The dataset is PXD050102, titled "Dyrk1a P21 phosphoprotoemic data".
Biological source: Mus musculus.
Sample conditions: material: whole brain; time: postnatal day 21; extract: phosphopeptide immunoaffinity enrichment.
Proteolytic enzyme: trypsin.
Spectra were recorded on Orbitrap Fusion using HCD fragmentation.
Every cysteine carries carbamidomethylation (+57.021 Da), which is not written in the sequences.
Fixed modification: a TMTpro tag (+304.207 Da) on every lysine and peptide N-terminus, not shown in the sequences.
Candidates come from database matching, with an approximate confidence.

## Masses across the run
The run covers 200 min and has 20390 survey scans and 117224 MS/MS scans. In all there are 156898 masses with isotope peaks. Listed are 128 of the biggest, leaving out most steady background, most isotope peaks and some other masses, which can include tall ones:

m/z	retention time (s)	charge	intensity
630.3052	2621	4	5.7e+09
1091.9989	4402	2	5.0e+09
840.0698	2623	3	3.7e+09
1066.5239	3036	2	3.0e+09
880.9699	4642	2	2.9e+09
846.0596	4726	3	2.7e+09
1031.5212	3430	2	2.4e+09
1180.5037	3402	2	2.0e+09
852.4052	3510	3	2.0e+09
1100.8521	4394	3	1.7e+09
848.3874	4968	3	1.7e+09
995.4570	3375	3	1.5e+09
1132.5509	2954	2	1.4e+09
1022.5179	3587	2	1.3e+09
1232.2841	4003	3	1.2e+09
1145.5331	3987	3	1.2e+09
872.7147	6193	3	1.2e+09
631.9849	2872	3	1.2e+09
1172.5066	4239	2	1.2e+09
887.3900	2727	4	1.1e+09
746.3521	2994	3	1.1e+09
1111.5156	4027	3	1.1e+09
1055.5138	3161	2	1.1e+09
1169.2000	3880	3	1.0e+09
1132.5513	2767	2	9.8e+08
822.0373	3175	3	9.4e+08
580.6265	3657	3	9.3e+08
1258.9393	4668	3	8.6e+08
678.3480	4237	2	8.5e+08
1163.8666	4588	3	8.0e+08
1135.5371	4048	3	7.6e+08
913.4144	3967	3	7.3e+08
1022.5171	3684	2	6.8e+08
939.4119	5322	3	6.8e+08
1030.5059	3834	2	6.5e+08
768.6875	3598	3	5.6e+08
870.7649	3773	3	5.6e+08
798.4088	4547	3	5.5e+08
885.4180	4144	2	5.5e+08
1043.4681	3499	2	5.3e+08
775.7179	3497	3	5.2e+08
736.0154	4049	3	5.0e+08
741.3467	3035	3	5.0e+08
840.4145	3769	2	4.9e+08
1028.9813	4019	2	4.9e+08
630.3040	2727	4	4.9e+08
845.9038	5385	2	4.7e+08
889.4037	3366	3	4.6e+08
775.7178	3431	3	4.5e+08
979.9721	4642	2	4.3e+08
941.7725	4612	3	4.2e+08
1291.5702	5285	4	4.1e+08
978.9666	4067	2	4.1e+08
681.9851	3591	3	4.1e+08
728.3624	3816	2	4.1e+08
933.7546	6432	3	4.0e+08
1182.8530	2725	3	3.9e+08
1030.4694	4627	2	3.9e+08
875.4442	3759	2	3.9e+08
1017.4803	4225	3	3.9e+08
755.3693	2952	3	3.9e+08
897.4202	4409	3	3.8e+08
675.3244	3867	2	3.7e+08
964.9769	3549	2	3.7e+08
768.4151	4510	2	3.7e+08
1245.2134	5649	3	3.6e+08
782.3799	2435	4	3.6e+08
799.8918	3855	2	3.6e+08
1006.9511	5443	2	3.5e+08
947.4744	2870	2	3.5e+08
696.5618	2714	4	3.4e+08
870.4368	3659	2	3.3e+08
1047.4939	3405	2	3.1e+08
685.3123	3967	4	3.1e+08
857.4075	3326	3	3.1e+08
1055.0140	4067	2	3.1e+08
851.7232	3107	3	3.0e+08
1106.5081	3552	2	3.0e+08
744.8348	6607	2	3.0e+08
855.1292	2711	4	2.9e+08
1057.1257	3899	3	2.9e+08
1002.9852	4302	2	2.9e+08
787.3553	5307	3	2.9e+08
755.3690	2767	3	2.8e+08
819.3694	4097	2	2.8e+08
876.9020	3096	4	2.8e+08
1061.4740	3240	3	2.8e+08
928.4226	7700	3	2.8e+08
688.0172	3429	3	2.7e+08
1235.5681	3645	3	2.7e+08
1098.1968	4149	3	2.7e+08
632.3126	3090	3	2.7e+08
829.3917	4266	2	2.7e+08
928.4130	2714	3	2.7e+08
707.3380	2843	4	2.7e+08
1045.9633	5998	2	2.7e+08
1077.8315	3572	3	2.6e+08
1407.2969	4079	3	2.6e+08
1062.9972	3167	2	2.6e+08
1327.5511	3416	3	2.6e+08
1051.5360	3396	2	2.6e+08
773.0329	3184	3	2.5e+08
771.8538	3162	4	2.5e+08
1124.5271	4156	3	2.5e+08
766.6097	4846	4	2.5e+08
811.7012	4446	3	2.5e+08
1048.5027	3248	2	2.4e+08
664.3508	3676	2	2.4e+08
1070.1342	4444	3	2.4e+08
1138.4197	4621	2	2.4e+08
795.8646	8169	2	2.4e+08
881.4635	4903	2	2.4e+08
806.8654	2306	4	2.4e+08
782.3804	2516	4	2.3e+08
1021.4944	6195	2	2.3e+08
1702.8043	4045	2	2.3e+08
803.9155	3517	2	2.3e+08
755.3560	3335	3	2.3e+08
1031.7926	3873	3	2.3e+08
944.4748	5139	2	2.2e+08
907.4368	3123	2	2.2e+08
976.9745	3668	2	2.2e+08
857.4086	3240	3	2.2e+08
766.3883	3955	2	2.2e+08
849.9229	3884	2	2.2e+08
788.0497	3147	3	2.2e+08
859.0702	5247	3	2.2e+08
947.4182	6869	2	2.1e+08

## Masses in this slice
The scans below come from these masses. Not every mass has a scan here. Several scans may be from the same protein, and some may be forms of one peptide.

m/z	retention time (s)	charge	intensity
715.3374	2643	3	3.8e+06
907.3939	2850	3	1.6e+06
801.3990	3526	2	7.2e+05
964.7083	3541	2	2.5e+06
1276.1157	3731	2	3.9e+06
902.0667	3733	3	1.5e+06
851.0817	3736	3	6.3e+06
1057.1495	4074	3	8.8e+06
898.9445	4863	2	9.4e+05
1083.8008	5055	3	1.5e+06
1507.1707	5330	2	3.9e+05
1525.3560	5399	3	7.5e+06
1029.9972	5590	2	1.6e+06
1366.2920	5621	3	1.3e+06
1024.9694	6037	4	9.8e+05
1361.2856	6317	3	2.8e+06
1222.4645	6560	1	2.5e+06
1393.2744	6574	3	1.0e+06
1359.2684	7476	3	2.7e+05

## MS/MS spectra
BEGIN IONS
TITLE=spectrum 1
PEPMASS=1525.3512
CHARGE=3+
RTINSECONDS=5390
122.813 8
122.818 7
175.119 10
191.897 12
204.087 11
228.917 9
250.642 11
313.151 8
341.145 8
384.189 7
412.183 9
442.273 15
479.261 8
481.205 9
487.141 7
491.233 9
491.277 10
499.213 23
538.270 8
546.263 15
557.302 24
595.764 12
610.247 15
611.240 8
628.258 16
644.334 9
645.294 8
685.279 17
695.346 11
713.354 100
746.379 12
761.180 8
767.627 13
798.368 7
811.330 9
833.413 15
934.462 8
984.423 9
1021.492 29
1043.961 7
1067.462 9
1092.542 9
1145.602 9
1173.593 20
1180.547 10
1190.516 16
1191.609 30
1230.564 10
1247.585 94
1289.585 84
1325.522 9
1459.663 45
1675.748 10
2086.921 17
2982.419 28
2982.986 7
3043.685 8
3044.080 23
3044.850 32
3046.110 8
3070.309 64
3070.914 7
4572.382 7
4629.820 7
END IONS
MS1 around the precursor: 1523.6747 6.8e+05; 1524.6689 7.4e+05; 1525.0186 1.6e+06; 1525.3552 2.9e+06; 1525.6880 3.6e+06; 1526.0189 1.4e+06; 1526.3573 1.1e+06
Annotated peaks: 175.119 (y1 +R), 546.263 (y4 +NQE), 746.379 (y6 +SL), 833.413 (y7 +S), 934.462 (y8 +T), 1021.492 (y9 +S), 1247.585 (y11 +PE), 1459.663 (y13 +PD), 1675.748 (y15 +SE), 442.273 (b1 +H), 557.302 (b2 +D), 644.334 (b3 +S), 811.330 (b4 +S(+79.97)), 1190.516 (b8), 595.764 (b8^2), 1289.585 (b9 +V), 645.294 (b9^2), 2086.921 (b17), 1043.961 (b17^2), 1230.564 (y11-NH3), 713.354 (b4-H3PO4), 1092.542 (b8-H3PO4), 1191.609 (b9-H3PO4), 313.151 (internal PNT), 341.145 (internal PEN), 384.189 (internal PNTA), 412.183 (internal PENA), 479.261 (internal PPNAV), 499.213 (internal PNTAD), 628.258 (internal PNTADE)
Assignment: HDSS(+79.97)PPNAVPNTADEGIADTLPENASEPDPESTSSLNQER picked at isotope +1
Confidence: favoured
Other contenders: HDSS(+79.97)PPNAVPN(+0.98)TADEGIADTLPENASEPDPESTSSLNQER (outside chance)
Either deamidation, or the instrument picked a heavier isotope.
Source protein: Death-inducer obliterator 1 (Dido1, Q8C9B9)

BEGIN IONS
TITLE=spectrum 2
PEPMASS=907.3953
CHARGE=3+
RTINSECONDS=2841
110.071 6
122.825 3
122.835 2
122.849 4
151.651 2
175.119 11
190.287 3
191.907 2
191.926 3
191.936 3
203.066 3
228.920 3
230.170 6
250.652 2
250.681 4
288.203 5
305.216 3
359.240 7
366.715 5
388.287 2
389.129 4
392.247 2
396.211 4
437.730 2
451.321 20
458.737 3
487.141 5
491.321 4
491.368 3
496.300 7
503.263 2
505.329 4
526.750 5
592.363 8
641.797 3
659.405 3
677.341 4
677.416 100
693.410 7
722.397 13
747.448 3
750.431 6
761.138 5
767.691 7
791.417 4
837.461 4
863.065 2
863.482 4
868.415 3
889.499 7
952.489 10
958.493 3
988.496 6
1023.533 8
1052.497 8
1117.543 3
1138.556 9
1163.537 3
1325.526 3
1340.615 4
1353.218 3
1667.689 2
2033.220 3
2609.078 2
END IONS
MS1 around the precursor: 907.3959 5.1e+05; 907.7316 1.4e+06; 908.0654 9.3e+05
Annotated peaks: 175.119 (y1 +R), 288.203 (y2 +I), 359.240 (y3 +A), 496.300 (y4 +H), 722.397 (y6 +PE), 392.247 (b1 +S), 505.329 (b2 +L), 592.363 (b3 +S), 693.410 (b4 +T), 750.431 (b5 +G), 837.461 (b6 +S), 952.489 (b7 +D), 1023.533 (b8 +A), 1138.556 (b9 +D), 1340.615 (b11 +SD), 791.417 (y7-H3PO4), 396.211 (y7-H3PO4^2), 1052.497 (y10-H3PO4), 526.750 (y10-H3PO4^2), 641.797 (y12-H3PO4^2), 389.129 (internal SDAD), 110.071 (immonium H), 305.216 (tag ion)
Assignment: SLSTGSDADSDTEGGM(+15.99)S(+79.97)PEHAIR
Confidence: secure
Source protein: Teneurin-2 (Tenm2, Q9WTS5)

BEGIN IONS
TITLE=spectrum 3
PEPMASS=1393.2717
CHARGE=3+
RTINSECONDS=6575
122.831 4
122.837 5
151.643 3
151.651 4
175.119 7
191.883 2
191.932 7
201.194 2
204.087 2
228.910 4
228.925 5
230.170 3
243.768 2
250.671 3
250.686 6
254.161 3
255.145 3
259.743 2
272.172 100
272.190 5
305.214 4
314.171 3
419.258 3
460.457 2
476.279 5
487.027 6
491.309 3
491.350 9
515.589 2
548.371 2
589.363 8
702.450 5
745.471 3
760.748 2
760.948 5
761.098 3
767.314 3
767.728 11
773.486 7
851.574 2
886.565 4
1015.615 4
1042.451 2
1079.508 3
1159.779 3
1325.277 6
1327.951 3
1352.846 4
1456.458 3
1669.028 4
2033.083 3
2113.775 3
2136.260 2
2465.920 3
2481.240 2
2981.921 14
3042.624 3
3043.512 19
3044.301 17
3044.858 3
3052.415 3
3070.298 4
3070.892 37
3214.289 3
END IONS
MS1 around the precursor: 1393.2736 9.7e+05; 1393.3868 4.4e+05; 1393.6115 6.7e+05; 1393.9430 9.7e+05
Annotated peaks: 175.119 (y1 +R), 272.172 (y2 +P), 767.314 (y6), 419.258 (b1 +N), 476.279 (b2 +G), 589.363 (b3 +I), 702.450 (b4 +L), 773.486 (b5 +A), 886.565 (b6 +I), 1015.615 (b7 +E), 3052.415 (b23), 254.161 (y2-H2O), 255.145 (y2-NH3), 314.171 (internal AIE), 305.214 (tag ion)
Assignment: NGILAIEGTGS(+79.97)DVDDDM(+15.99)SGDEKQDNES(+79.97)NVDPR picked at isotope +1
Confidence: outside chance
Other contenders: NGILAIEGT(+79.97)GSDVDDDM(+15.99)SGDEKQDNES(+79.97)NVDPR picked at isotope +1 (outside chance); NGILAIEGTGSDVDDDM(+15.99)S(+79.97)GDEKQDNES(+79.97)NVDPR picked at isotope +1 (outside chance); NGILAIEGT(+79.97)GSDVDDDM(+15.99)SGDEKQDN(+0.98)ES(+79.97)NVDPR (outside chance)
Source protein: Ubiquitin carboxyl-terminal hydrolase 9X (Usp9x, P70398), if the peptide is right

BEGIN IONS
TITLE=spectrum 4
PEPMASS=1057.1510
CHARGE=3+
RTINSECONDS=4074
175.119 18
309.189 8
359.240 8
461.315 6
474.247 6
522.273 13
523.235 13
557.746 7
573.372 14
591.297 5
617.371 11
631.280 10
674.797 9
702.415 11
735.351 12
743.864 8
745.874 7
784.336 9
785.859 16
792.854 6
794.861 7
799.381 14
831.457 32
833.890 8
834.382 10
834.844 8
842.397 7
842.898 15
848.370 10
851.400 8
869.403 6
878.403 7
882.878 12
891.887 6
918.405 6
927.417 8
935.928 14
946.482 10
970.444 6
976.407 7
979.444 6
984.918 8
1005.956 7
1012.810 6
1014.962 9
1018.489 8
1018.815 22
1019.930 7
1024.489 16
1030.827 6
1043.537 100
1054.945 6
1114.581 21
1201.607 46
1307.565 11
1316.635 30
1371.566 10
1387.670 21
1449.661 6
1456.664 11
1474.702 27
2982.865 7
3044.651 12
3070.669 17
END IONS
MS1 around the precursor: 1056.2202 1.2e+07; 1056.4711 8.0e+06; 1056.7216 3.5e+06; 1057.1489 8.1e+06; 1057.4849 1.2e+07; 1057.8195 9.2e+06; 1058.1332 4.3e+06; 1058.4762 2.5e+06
Annotated peaks: 175.119 (y1 +R), 359.240 (y3 +AL), 573.372 (y5 +TL), 702.415 (y6 +E), 831.457 (y7 +E), 946.482 (y8 +D), 1043.537 (y9 +P), 522.273 (y9^2), 1114.581 (y10 +A), 1201.607 (y11 +S), 1316.635 (y12 +D), 1387.670 (y13 +A), 1474.702 (y14 +S), 461.315 (b1 +R), 523.235 (b6^2), 784.336 (b11^2), 848.370 (b12^2 +Q), 891.887 (b13^2 +S), 984.918 (b15^2 +AD), 617.371 (b3-H3PO4), 309.189 (b3-H3PO4^2), 474.247 (b6-H3PO4^2), 557.746 (b7-H2O^2), 591.297 (b8-H3PO4^2), 631.280 (b8-H2O^2), 674.797 (b9-H2O^2), 735.351 (b11-H3PO4^2), 799.381 (b12-H3PO4^2), 842.898 (b13-H3PO4^2), 882.878 (b13-H2O^2), 918.405 (b14-H2O^2), 935.928 (b15-H3PO4^2), 976.407 (b15-NH3^2), 979.444 (b16-H3PO4^2), 1014.962 (b17-H3PO4^2), 1054.945 (b17-H2O^2), 1024.489 (parent-H3PO4^3)
Assignment: RSS(+79.97)SNESFSSNQSADSAPDEETLALR
Confidence: uncertain
Other contenders: RS(+79.97)SSNESFSSNQSADSAPDEETLALR (uncertain)
Same sequence; the site is what is uncertain.
Source protein: Uncharacterized protein KIAA0513 (Kiaa0513, Q8R0A7)

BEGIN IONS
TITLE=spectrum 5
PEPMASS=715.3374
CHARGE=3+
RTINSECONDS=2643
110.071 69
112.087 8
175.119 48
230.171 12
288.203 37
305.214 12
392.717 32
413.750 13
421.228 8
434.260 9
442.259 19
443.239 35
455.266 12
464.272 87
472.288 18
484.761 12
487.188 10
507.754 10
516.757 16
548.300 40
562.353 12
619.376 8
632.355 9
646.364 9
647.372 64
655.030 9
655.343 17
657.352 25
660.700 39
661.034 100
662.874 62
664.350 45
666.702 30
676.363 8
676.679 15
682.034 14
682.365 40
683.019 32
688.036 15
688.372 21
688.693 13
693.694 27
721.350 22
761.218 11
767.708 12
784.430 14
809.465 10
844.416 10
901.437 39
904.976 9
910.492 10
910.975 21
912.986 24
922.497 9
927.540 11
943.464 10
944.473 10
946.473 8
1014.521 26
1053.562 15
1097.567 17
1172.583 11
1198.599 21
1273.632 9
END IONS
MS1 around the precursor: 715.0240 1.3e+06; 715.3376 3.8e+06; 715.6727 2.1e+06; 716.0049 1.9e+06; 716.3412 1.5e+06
Annotated peaks: 175.119 (y1 +R), 288.203 (y2 +I), 548.300 (b2 +NE), 647.372 (b3 +V), 784.430 (b4 +H), 392.717 (b4^2), 443.239 (b5^2 +T), 516.757 (b6^2 +M(+15.99)), 844.416 (y7-H3PO4), 901.437 (y8-H3PO4), 1014.521 (y9-H3PO4), 507.754 (b6-H2O^2), 619.376 (a3), 110.071 (immonium H), 112.087 (immonium R-NH3), 305.214 (tag ion)
Assignment: NEVHTM(+15.99)LGQS(+79.97)TEEIR
Confidence: uncertain
Other contenders: NEVHTM(+15.99)LGQST(+79.97)EEIR (uncertain)
Same sequence; the site is what is uncertain.
Source protein: Apolipoprotein E (Apoe, P08226)

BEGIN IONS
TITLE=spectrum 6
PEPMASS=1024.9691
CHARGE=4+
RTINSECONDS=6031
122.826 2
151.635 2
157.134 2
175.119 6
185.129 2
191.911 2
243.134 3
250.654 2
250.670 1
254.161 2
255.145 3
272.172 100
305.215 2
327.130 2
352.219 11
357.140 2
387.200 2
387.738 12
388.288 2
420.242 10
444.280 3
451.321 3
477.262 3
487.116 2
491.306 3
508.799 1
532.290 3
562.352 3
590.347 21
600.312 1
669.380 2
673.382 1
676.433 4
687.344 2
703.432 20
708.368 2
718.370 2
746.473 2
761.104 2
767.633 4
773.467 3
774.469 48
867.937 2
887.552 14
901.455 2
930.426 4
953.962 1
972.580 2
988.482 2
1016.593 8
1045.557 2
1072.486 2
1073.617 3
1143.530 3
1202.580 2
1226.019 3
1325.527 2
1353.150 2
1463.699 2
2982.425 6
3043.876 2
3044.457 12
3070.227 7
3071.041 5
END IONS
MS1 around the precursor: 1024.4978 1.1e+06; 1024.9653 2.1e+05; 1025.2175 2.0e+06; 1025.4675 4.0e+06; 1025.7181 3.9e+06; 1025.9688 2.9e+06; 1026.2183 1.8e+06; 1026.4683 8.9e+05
Annotated peaks: 175.119 (y1 +R), 272.172 (y2 +P), 387.200 (y3 +D), 600.312 (y5 +NV), 687.344 (y6 +S), 930.426 (y8 +NE), 867.937 (y12^2), 953.962 (y14^2 +GD), 1226.019 (y18^2), 254.161 (y2-H2O), 255.145 (y2-NH3), 988.482 (y15-H3PO4^2), 305.215 (tag ion)
Assignment: NGILAIEGTGSDVDDDM(+15.99)S(+79.97)GDEKQDNESNVDPR
Confidence: favoured
Other contenders: NGILAIEGTGS(+79.97)DVDDDM(+15.99)SGDEKQDNESNVDPR (outside chance)
Same sequence; the site is what is uncertain.
Source protein: Ubiquitin carboxyl-terminal hydrolase 9X (Usp9x, P70398)

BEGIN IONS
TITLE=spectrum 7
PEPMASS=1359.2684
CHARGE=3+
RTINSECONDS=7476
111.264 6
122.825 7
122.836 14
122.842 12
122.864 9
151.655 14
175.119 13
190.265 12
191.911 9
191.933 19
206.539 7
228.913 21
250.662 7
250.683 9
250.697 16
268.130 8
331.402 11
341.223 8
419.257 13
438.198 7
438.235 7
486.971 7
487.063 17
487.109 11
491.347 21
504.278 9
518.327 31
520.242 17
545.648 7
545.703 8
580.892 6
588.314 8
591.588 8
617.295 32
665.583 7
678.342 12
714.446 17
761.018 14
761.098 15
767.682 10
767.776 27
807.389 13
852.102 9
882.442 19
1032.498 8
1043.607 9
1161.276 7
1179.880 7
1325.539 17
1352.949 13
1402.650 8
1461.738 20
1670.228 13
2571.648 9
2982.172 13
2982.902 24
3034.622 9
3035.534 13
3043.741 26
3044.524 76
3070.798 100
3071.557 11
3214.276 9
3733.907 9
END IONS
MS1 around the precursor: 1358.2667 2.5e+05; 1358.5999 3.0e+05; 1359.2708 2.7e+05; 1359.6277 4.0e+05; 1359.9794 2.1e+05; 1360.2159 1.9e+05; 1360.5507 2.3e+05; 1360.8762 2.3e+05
Annotated peaks: 175.119 (y1 +R), 504.278 (y4 +SEI), 678.342 (y6 +SS), 807.389 (y7 +E), 419.257 (b1 +N), 518.327 (b2 +V), 714.446 (b4 +PV), 1043.607 (b7 +SLE), 1461.738 (b11), 1032.498 (y10-H3PO4)
Assignment: NVPVSLEDSSEPTSSTVTDVETAS(+79.97)EGS(+79.97)VESSSEIR
Confidence: outside chance
Other contenders: NVPVSLEDSSEPTSSTVTDVET(+79.97)ASEGS(+79.97)VESSSEIR (outside chance); NVPVSLEDSSEPTS(+79.97)STVTDVETASEGS(+79.97)VESSSEIR (outside chance); NVPVSLEDSSEPTSS(+79.97)TVTDVETASEGS(+79.97)VESSSEIR (outside chance)
Same sequence; the site is what is uncertain.
Source protein: Death-inducer obliterator 1 (Dido1, Q8C9B9), if the peptide is right

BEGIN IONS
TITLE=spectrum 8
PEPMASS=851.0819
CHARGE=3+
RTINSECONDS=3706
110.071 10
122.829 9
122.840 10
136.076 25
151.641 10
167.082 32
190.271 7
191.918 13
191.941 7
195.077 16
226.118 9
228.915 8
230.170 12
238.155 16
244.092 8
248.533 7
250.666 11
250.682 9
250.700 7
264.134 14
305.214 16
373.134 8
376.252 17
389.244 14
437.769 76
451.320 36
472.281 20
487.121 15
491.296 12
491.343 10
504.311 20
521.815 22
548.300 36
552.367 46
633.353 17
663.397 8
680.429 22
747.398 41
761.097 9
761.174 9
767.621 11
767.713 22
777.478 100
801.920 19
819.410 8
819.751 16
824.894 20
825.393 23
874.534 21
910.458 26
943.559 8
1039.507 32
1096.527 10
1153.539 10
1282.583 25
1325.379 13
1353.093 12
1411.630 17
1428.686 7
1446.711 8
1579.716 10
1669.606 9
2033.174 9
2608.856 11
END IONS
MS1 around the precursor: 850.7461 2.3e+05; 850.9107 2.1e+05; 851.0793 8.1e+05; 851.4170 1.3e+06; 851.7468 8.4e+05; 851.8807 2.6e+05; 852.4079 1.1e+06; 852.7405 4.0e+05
Annotated peaks: 451.320 (y1 +K), 552.367 (y2 +T), 680.429 (y3 +Q), 777.478 (y4 +P), 389.244 (y4^2), 874.534 (y5 +P), 437.769 (y5^2), 376.252 (b1 +A), 504.311 (b2 +Q), 633.353 (b3 +E), 747.398 (b4 +N), 910.458 (b5 +Y), 1039.507 (b6 +E), 1096.527 (b7 +G), 1153.539 (b8 +G), 1282.583 (b9 +E), 1411.630 (b10 +E), 663.397 (y3-NH3), 943.559 (y6-H3PO4), 472.281 (y6-H3PO4^2), 521.815 (y7-H3PO4^2), 1579.716 (b12-H3PO4), 226.118 (internal PQ), 244.092 (internal EN), 373.134 (internal EGGE), 136.076 (immonium Y), 305.214 (tag ion)
Assignment: AQENYEGGEEVS(+79.97)PPQTK
Confidence: secure
Source protein: Ubiquitin carboxyl-terminal hydrolase 9X (Usp9x, P70398)

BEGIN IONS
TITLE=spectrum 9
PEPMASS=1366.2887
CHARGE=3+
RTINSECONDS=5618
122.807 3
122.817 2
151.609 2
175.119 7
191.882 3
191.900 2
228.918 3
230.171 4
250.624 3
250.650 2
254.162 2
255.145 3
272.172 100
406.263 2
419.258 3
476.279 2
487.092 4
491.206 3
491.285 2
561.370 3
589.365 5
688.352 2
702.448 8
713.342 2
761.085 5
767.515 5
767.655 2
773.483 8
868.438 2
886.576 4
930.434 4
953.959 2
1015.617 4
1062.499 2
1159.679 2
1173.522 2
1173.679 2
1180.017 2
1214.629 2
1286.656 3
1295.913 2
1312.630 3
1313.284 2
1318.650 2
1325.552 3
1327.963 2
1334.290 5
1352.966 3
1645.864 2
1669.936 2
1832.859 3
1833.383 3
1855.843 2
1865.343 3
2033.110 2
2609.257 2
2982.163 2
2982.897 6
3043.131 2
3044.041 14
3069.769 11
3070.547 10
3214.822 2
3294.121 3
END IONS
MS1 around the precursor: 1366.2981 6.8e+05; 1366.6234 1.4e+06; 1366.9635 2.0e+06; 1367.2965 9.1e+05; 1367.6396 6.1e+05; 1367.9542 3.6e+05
Annotated peaks: 175.119 (y1 +R), 272.172 (y2 +P), 930.434 (y8), 1173.522 (y10 +QD), 953.959 (y14^2), 419.258 (b1 +N), 476.279 (b2 +G), 589.365 (b3 +I), 702.448 (b4 +L), 773.483 (b5 +A), 886.576 (b6 +I), 1015.617 (b7 +E), 1173.679 (b9 +GT), 1855.843 (b29^2), 254.162 (y2-H2O), 255.145 (y2-NH3), 1832.859 (y13-NH3), 561.370 (a3)
Assignment: NGILAIEGTGS(+79.97)DVDDDM(+15.99)SGDEKQDNESNVDPR
Confidence: uncertain
Other contenders: NGILAIEGTGSDVDDDM(+15.99)S(+79.97)GDEKQDNESNVDPR (outside chance)
Same sequence; the site is what is uncertain.
Source protein: Ubiquitin carboxyl-terminal hydrolase 9X (Usp9x, P70398)

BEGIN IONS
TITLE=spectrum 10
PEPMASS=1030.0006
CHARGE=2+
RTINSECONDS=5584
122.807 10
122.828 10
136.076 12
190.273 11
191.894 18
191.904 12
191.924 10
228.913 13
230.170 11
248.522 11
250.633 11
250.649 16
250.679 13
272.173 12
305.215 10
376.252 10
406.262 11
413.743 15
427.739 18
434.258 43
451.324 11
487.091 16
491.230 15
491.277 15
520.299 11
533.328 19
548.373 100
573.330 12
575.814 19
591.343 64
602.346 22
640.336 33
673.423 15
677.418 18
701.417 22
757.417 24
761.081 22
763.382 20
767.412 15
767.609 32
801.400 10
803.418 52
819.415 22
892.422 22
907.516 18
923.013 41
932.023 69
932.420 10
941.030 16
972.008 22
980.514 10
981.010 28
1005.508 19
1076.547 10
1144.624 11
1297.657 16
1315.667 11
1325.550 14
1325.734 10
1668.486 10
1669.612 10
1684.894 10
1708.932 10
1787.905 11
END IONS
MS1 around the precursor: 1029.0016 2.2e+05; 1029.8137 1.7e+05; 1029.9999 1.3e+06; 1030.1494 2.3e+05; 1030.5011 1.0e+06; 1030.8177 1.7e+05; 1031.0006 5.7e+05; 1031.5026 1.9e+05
Annotated peaks: 451.324 (y1 +K), 548.373 (y2 +P), 677.418 (y3 +E), 907.516 (y5 +TE), 434.258 (b1 +E), 533.328 (b2 +V), 602.346 (b3-H3PO4), 701.417 (b4-H3PO4), 406.262 (a1), 981.010 (parent-H3PO4^2), 305.215 (tag ion)
Assignment: EVS(+79.97)VS(+79.97)SVTEEPK
Confidence: uncertain
Other contenders: EVS(+79.97)VSS(+79.97)VTEEPK (uncertain); EVSVS(+79.97)S(+79.97)VTEEPK (outside chance)
Same sequence; the site is what is uncertain.
Source protein: Protein ELYS (Ahctf1, Q8CJF7)

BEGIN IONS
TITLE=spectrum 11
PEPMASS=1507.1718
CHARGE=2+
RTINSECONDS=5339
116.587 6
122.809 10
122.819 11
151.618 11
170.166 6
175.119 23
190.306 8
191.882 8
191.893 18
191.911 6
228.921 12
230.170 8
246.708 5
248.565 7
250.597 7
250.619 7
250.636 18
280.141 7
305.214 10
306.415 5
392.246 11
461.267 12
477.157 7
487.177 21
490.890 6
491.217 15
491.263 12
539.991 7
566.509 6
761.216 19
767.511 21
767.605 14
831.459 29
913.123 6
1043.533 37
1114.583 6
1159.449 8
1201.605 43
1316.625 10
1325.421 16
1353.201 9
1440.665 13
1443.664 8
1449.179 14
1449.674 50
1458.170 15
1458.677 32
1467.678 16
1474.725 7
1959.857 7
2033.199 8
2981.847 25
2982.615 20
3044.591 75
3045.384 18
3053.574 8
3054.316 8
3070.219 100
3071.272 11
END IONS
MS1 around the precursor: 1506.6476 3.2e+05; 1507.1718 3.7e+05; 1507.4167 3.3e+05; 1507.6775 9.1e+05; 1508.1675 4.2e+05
Annotated peaks: 175.119 (y1 +R), 831.459 (y7), 1043.533 (y9 +PD), 1114.583 (y10 +A), 1201.605 (y11 +S), 1316.625 (y12 +D), 1474.725 (y14 +SA), 392.246 (b1 +S), 461.267 (b2-H3PO4), 1458.170 (parent-H3PO4^2), 305.214 (tag ion), 1458.677 (parent-H3PO4^2 13C)
Assignment: SS(+79.97)SNESFSSNQSADSAPDEETLALR
Confidence: uncertain
Other contenders: SSS(+79.97)NESFSSNQSADSAPDEETLALR (outside chance); SSSNES(+79.97)FSSNQSADSAPDEETLALR (outside chance)
Same sequence; the site is what is uncertain.
Source protein: Uncharacterized protein KIAA0513 (Kiaa0513, Q8R0A7), if the peptide is right

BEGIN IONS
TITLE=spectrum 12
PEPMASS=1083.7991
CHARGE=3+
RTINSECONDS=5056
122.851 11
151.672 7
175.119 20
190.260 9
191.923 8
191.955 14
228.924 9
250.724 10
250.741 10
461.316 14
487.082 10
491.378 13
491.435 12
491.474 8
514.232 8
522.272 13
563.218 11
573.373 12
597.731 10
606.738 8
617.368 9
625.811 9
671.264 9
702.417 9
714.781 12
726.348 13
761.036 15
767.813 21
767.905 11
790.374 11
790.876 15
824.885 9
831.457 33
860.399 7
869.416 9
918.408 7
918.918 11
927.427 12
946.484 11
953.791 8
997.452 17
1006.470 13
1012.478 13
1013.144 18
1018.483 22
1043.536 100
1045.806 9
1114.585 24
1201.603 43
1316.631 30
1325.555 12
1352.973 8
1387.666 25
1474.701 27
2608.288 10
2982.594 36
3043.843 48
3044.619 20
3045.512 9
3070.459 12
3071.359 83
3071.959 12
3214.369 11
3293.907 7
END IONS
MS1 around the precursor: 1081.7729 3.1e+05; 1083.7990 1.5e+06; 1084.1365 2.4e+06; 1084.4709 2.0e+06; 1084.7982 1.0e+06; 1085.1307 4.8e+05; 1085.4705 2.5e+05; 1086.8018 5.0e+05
Annotated peaks: 175.119 (y1 +R), 573.373 (y5), 702.417 (y6 +E), 831.457 (y7 +E), 946.484 (y8 +D), 1043.536 (y9 +P), 522.272 (y9^2), 1201.603 (y11 +SA), 1316.631 (y12 +D), 1387.666 (y13 +A), 1474.701 (y14 +S), 461.316 (b1 +R), 563.218 (b6^2), 606.738 (b7^2 +S), 617.368 (b3-H3PO4), 514.232 (b6-H3PO4^2), 597.731 (b7-H2O^2), 671.264 (b8-H2O^2), 714.781 (b9-H2O^2)
Assignment: RSS(+79.97)S(+79.97)NESFSSNQSADSAPDEETLALR
Confidence: uncertain
Other contenders: RS(+79.97)SS(+79.97)NESFSSNQSADSAPDEETLALR (uncertain)
Same sequence; the site is what is uncertain.
Source protein: Uncharacterized protein KIAA0513 (Kiaa0513, Q8R0A7)

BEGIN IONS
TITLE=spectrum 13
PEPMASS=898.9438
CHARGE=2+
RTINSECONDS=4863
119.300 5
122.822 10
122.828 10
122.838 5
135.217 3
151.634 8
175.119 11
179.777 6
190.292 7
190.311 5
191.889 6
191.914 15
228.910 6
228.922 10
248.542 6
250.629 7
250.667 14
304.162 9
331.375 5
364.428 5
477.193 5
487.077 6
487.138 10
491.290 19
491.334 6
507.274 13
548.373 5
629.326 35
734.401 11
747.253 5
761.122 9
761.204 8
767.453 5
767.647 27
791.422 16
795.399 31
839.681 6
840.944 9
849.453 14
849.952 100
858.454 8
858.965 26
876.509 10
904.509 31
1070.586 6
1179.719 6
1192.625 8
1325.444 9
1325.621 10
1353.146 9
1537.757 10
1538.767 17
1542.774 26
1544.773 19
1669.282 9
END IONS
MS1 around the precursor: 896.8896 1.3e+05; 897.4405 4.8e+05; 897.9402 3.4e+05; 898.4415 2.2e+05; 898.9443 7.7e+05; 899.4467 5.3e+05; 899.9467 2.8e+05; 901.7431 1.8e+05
Annotated peaks: 175.119 (y1 +R), 304.162 (y2 +E), 629.326 (y5 +PVE), 507.274 (b2 +SD), 734.401 (b4 +LN), 791.422 (b5 +G), 904.509 (b6 +L), 795.399 (y7-H3PO4), 1192.625 (y11-H3PO4), 1070.586 (b8-H3PO4), 876.509 (a6), 849.952 (parent-H3PO4^2)
Assignment: SDLNGLPS(+79.97)PVEER
Confidence: secure
Source protein: Histone-lysine N-methyltransferase SETD5 (Setd5, Q5XJV7)

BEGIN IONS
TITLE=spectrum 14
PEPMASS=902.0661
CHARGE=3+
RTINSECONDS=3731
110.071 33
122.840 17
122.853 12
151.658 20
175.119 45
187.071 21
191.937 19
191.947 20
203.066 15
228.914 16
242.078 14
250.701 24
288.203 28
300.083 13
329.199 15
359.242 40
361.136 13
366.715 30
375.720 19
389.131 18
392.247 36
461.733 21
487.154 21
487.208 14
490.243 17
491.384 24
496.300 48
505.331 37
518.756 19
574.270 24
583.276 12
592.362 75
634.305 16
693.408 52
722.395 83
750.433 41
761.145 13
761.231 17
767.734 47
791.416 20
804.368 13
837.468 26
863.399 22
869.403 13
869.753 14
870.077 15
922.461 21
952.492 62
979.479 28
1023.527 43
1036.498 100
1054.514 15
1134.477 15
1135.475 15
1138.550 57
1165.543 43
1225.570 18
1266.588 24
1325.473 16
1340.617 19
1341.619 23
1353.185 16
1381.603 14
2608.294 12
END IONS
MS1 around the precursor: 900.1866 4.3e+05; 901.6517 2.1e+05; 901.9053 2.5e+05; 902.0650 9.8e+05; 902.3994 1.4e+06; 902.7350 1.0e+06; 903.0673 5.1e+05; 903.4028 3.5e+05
Against scan 2, the neutral mass is about 15.99 Da lighter. Shared peaks include that scan's b8, b9, b11, y1, y2, y3, y4 and y6.
Annotated peaks: 175.119 (y1 +R), 288.203 (y2 +I), 359.242 (y3 +A), 496.300 (y4 +H), 722.395 (y6 +PE), 1134.477 (y10), 392.247 (b1 +S), 505.331 (b2 +L), 592.362 (b3 +S), 693.408 (b4 +T), 750.433 (b5 +G), 837.468 (b6 +S), 952.492 (b7 +D), 1023.527 (b8 +A), 1138.550 (b9 +D), 1340.617 (b11 +SD), 791.416 (y7-H3PO4), 922.461 (y8-H3PO4), 461.733 (y8-H3PO4^2), 979.479 (y9-H3PO4), 490.243 (y9-H3PO4^2), 1036.498 (y10-H3PO4), 518.756 (y10-H3PO4^2), 1165.543 (y11-H3PO4), 583.276 (y11-H3PO4^2), 1266.588 (y12-H3PO4), 869.403 (parent-H3PO4^3), 187.071 (internal DA), 203.066 (internal SD), 361.136 (internal TGSD), 389.131 (internal SDAD), 110.071 (immonium H), 1135.475 (y10 13C), 1341.619 (b11 13C)
Assignment: SLSTGSDADSDTEGGMS(+79.97)PEHAIR
Confidence: secure
Source protein: Teneurin-2 (Tenm2, Q9WTS5)

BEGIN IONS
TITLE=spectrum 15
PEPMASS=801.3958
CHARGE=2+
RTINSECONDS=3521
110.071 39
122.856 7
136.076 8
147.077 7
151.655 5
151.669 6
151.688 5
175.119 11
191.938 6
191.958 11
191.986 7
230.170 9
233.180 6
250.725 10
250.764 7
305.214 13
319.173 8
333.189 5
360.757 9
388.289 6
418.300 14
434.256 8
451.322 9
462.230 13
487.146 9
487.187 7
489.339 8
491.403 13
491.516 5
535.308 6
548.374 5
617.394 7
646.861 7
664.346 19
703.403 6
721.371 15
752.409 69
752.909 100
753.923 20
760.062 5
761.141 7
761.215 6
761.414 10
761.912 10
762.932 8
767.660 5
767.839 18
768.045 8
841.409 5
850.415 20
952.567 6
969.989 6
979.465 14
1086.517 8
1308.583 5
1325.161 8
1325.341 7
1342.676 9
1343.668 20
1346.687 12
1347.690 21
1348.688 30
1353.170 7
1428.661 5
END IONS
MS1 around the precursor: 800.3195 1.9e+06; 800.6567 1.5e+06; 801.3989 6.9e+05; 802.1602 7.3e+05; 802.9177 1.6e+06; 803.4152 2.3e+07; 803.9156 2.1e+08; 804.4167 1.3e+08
Annotated peaks: 175.119 (y1 +R), 333.189 (y3 +AS), 462.230 (y4 +E), 418.300 (b1 +L), 489.339 (b2 +A), 617.394 (b3 +Q), 1086.517 (y10-H3PO4), 752.409 (parent-H3PO4^2), 305.214 (tag ion), 752.909 (parent-H3PO4^2 13C)
Assignment: LAQQIS(+79.97)DEASR
Confidence: secure
Source protein: Ubiquitin carboxyl-terminal hydrolase 9X (Usp9x, P70398)

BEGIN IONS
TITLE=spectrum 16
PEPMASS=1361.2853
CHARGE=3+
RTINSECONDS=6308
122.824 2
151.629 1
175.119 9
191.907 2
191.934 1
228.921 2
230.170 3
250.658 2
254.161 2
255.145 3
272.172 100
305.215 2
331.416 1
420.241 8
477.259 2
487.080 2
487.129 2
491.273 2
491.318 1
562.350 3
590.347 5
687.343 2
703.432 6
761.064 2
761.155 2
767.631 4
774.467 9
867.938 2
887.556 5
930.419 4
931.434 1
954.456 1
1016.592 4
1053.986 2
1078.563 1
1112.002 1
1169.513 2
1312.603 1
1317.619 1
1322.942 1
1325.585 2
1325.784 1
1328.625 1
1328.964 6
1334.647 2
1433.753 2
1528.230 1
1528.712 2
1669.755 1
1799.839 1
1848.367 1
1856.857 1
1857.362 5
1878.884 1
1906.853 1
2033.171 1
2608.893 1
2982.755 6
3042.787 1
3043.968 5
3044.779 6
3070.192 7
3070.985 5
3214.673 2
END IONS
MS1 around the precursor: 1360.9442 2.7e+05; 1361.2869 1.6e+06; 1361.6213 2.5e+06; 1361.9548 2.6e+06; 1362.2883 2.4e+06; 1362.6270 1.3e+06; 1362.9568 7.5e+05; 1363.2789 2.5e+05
Annotated peaks: 175.119 (y1 +R), 272.172 (y2 +P), 687.343 (y6), 930.419 (y8 +NE), 867.938 (y12^2), 420.241 (b1 +N(+0.98)), 477.259 (b2 +G), 590.347 (b3 +I), 703.432 (b4 +L), 774.467 (b5 +A), 887.556 (b6 +I), 1016.592 (b7 +E), 254.161 (y2-H2O), 255.145 (y2-NH3), 1053.986 (y16-H2O^2), 1112.002 (y17-NH3^2), 1169.513 (y18-NH3^2), 1856.857 (b30-H3PO4^2), 562.350 (a3), 1328.625 (parent-H3PO4^3), 305.215 (tag ion), 1857.362 (b30-H3PO4^2 13C)
Assignment: N(+0.98)GILAIEGT(+79.97)GSDVDDDMSGDEKQDNESNVDPR
Confidence: probable
Source protein: Ubiquitin carboxyl-terminal hydrolase 9X (Usp9x, P70398)

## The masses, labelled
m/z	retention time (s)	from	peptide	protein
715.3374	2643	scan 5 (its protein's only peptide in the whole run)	NEVHTM(+15.99)LGQS(+79.97)TEEIR (site uncertain)	Apoe (rests on one peptide)
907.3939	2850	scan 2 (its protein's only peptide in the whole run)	SLSTGSDADSDTEGGM(+15.99)S(+79.97)PEHAIR	Tenm2 (rests on one peptide)
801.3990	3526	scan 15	LAQQIS(+79.97)DEASR	Usp9x
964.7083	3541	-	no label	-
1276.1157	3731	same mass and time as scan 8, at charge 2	AQENYEGGEEVS(+79.97)PPQTK	Usp9x
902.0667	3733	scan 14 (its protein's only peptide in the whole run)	SLSTGSDADSDTEGGMS(+79.97)PEHAIR	Tenm2 (rests on one peptide)
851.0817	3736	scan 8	AQENYEGGEEVS(+79.97)PPQTK	Usp9x
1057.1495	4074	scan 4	RSS(+79.97)SNESFSSNQSADSAPDEETLALR (site uncertain)	Kiaa0513
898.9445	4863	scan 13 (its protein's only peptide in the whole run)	SDLNGLPS(+79.97)PVEER	Setd5 (rests on one peptide)
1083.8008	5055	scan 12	RSS(+79.97)S(+79.97)NESFSSNQSADSAPDEETLALR (site uncertain)	Kiaa0513
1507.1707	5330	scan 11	SS(+79.97)SNESFSSNQSADSAPDEETLALR (uncertain)	Kiaa0513, if the peptide is right
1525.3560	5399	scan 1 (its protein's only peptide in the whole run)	HDSS(+79.97)PPNAVPNTADEGIADTLPENASEPDPESTSSLNQER picked at isotope +1 (uncertain)	Dido1 (rests on one peptide)
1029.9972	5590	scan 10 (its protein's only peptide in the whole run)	EVS(+79.97)VS(+79.97)SVTEEPK (site uncertain)	Ahctf1 (rests on one peptide)
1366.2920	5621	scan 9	NGILAIEGTGS(+79.97)DVDDDM(+15.99)SGDEKQDNESNVDPR (site uncertain)	Usp9x
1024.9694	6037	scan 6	NGILAIEGTGSDVDDDM(+15.99)S(+79.97)GDEKQDNESNVDPR (site uncertain)	Usp9x
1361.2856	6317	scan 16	N(+0.98)GILAIEGT(+79.97)GSDVDDDMSGDEKQDNESNVDPR	Usp9x
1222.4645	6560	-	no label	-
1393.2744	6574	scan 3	NGILAIEGTGS(+79.97)DVDDDM(+15.99)SGDEKQDNES(+79.97)NVDPR picked at isotope +1 (only a guess)	Usp9x, if the peptide is right
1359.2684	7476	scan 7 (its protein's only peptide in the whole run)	NVPVSLEDSSEPTSSTVTDVETAS(+79.97)EGS(+79.97)VESSSEIR (only a guess)	Dido1, if the peptide is right (rests on one peptide)

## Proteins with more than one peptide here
- Scans 6, 8, 9, 15 and 16: 3 peptides of Ubiquitin carboxyl-terminal hydrolase 9X (Usp9x, P70398). These scans cover residues 1221-1231, 1583-1614 and 2536-2552 of its 2559 residues. Scan 3 may belong here too.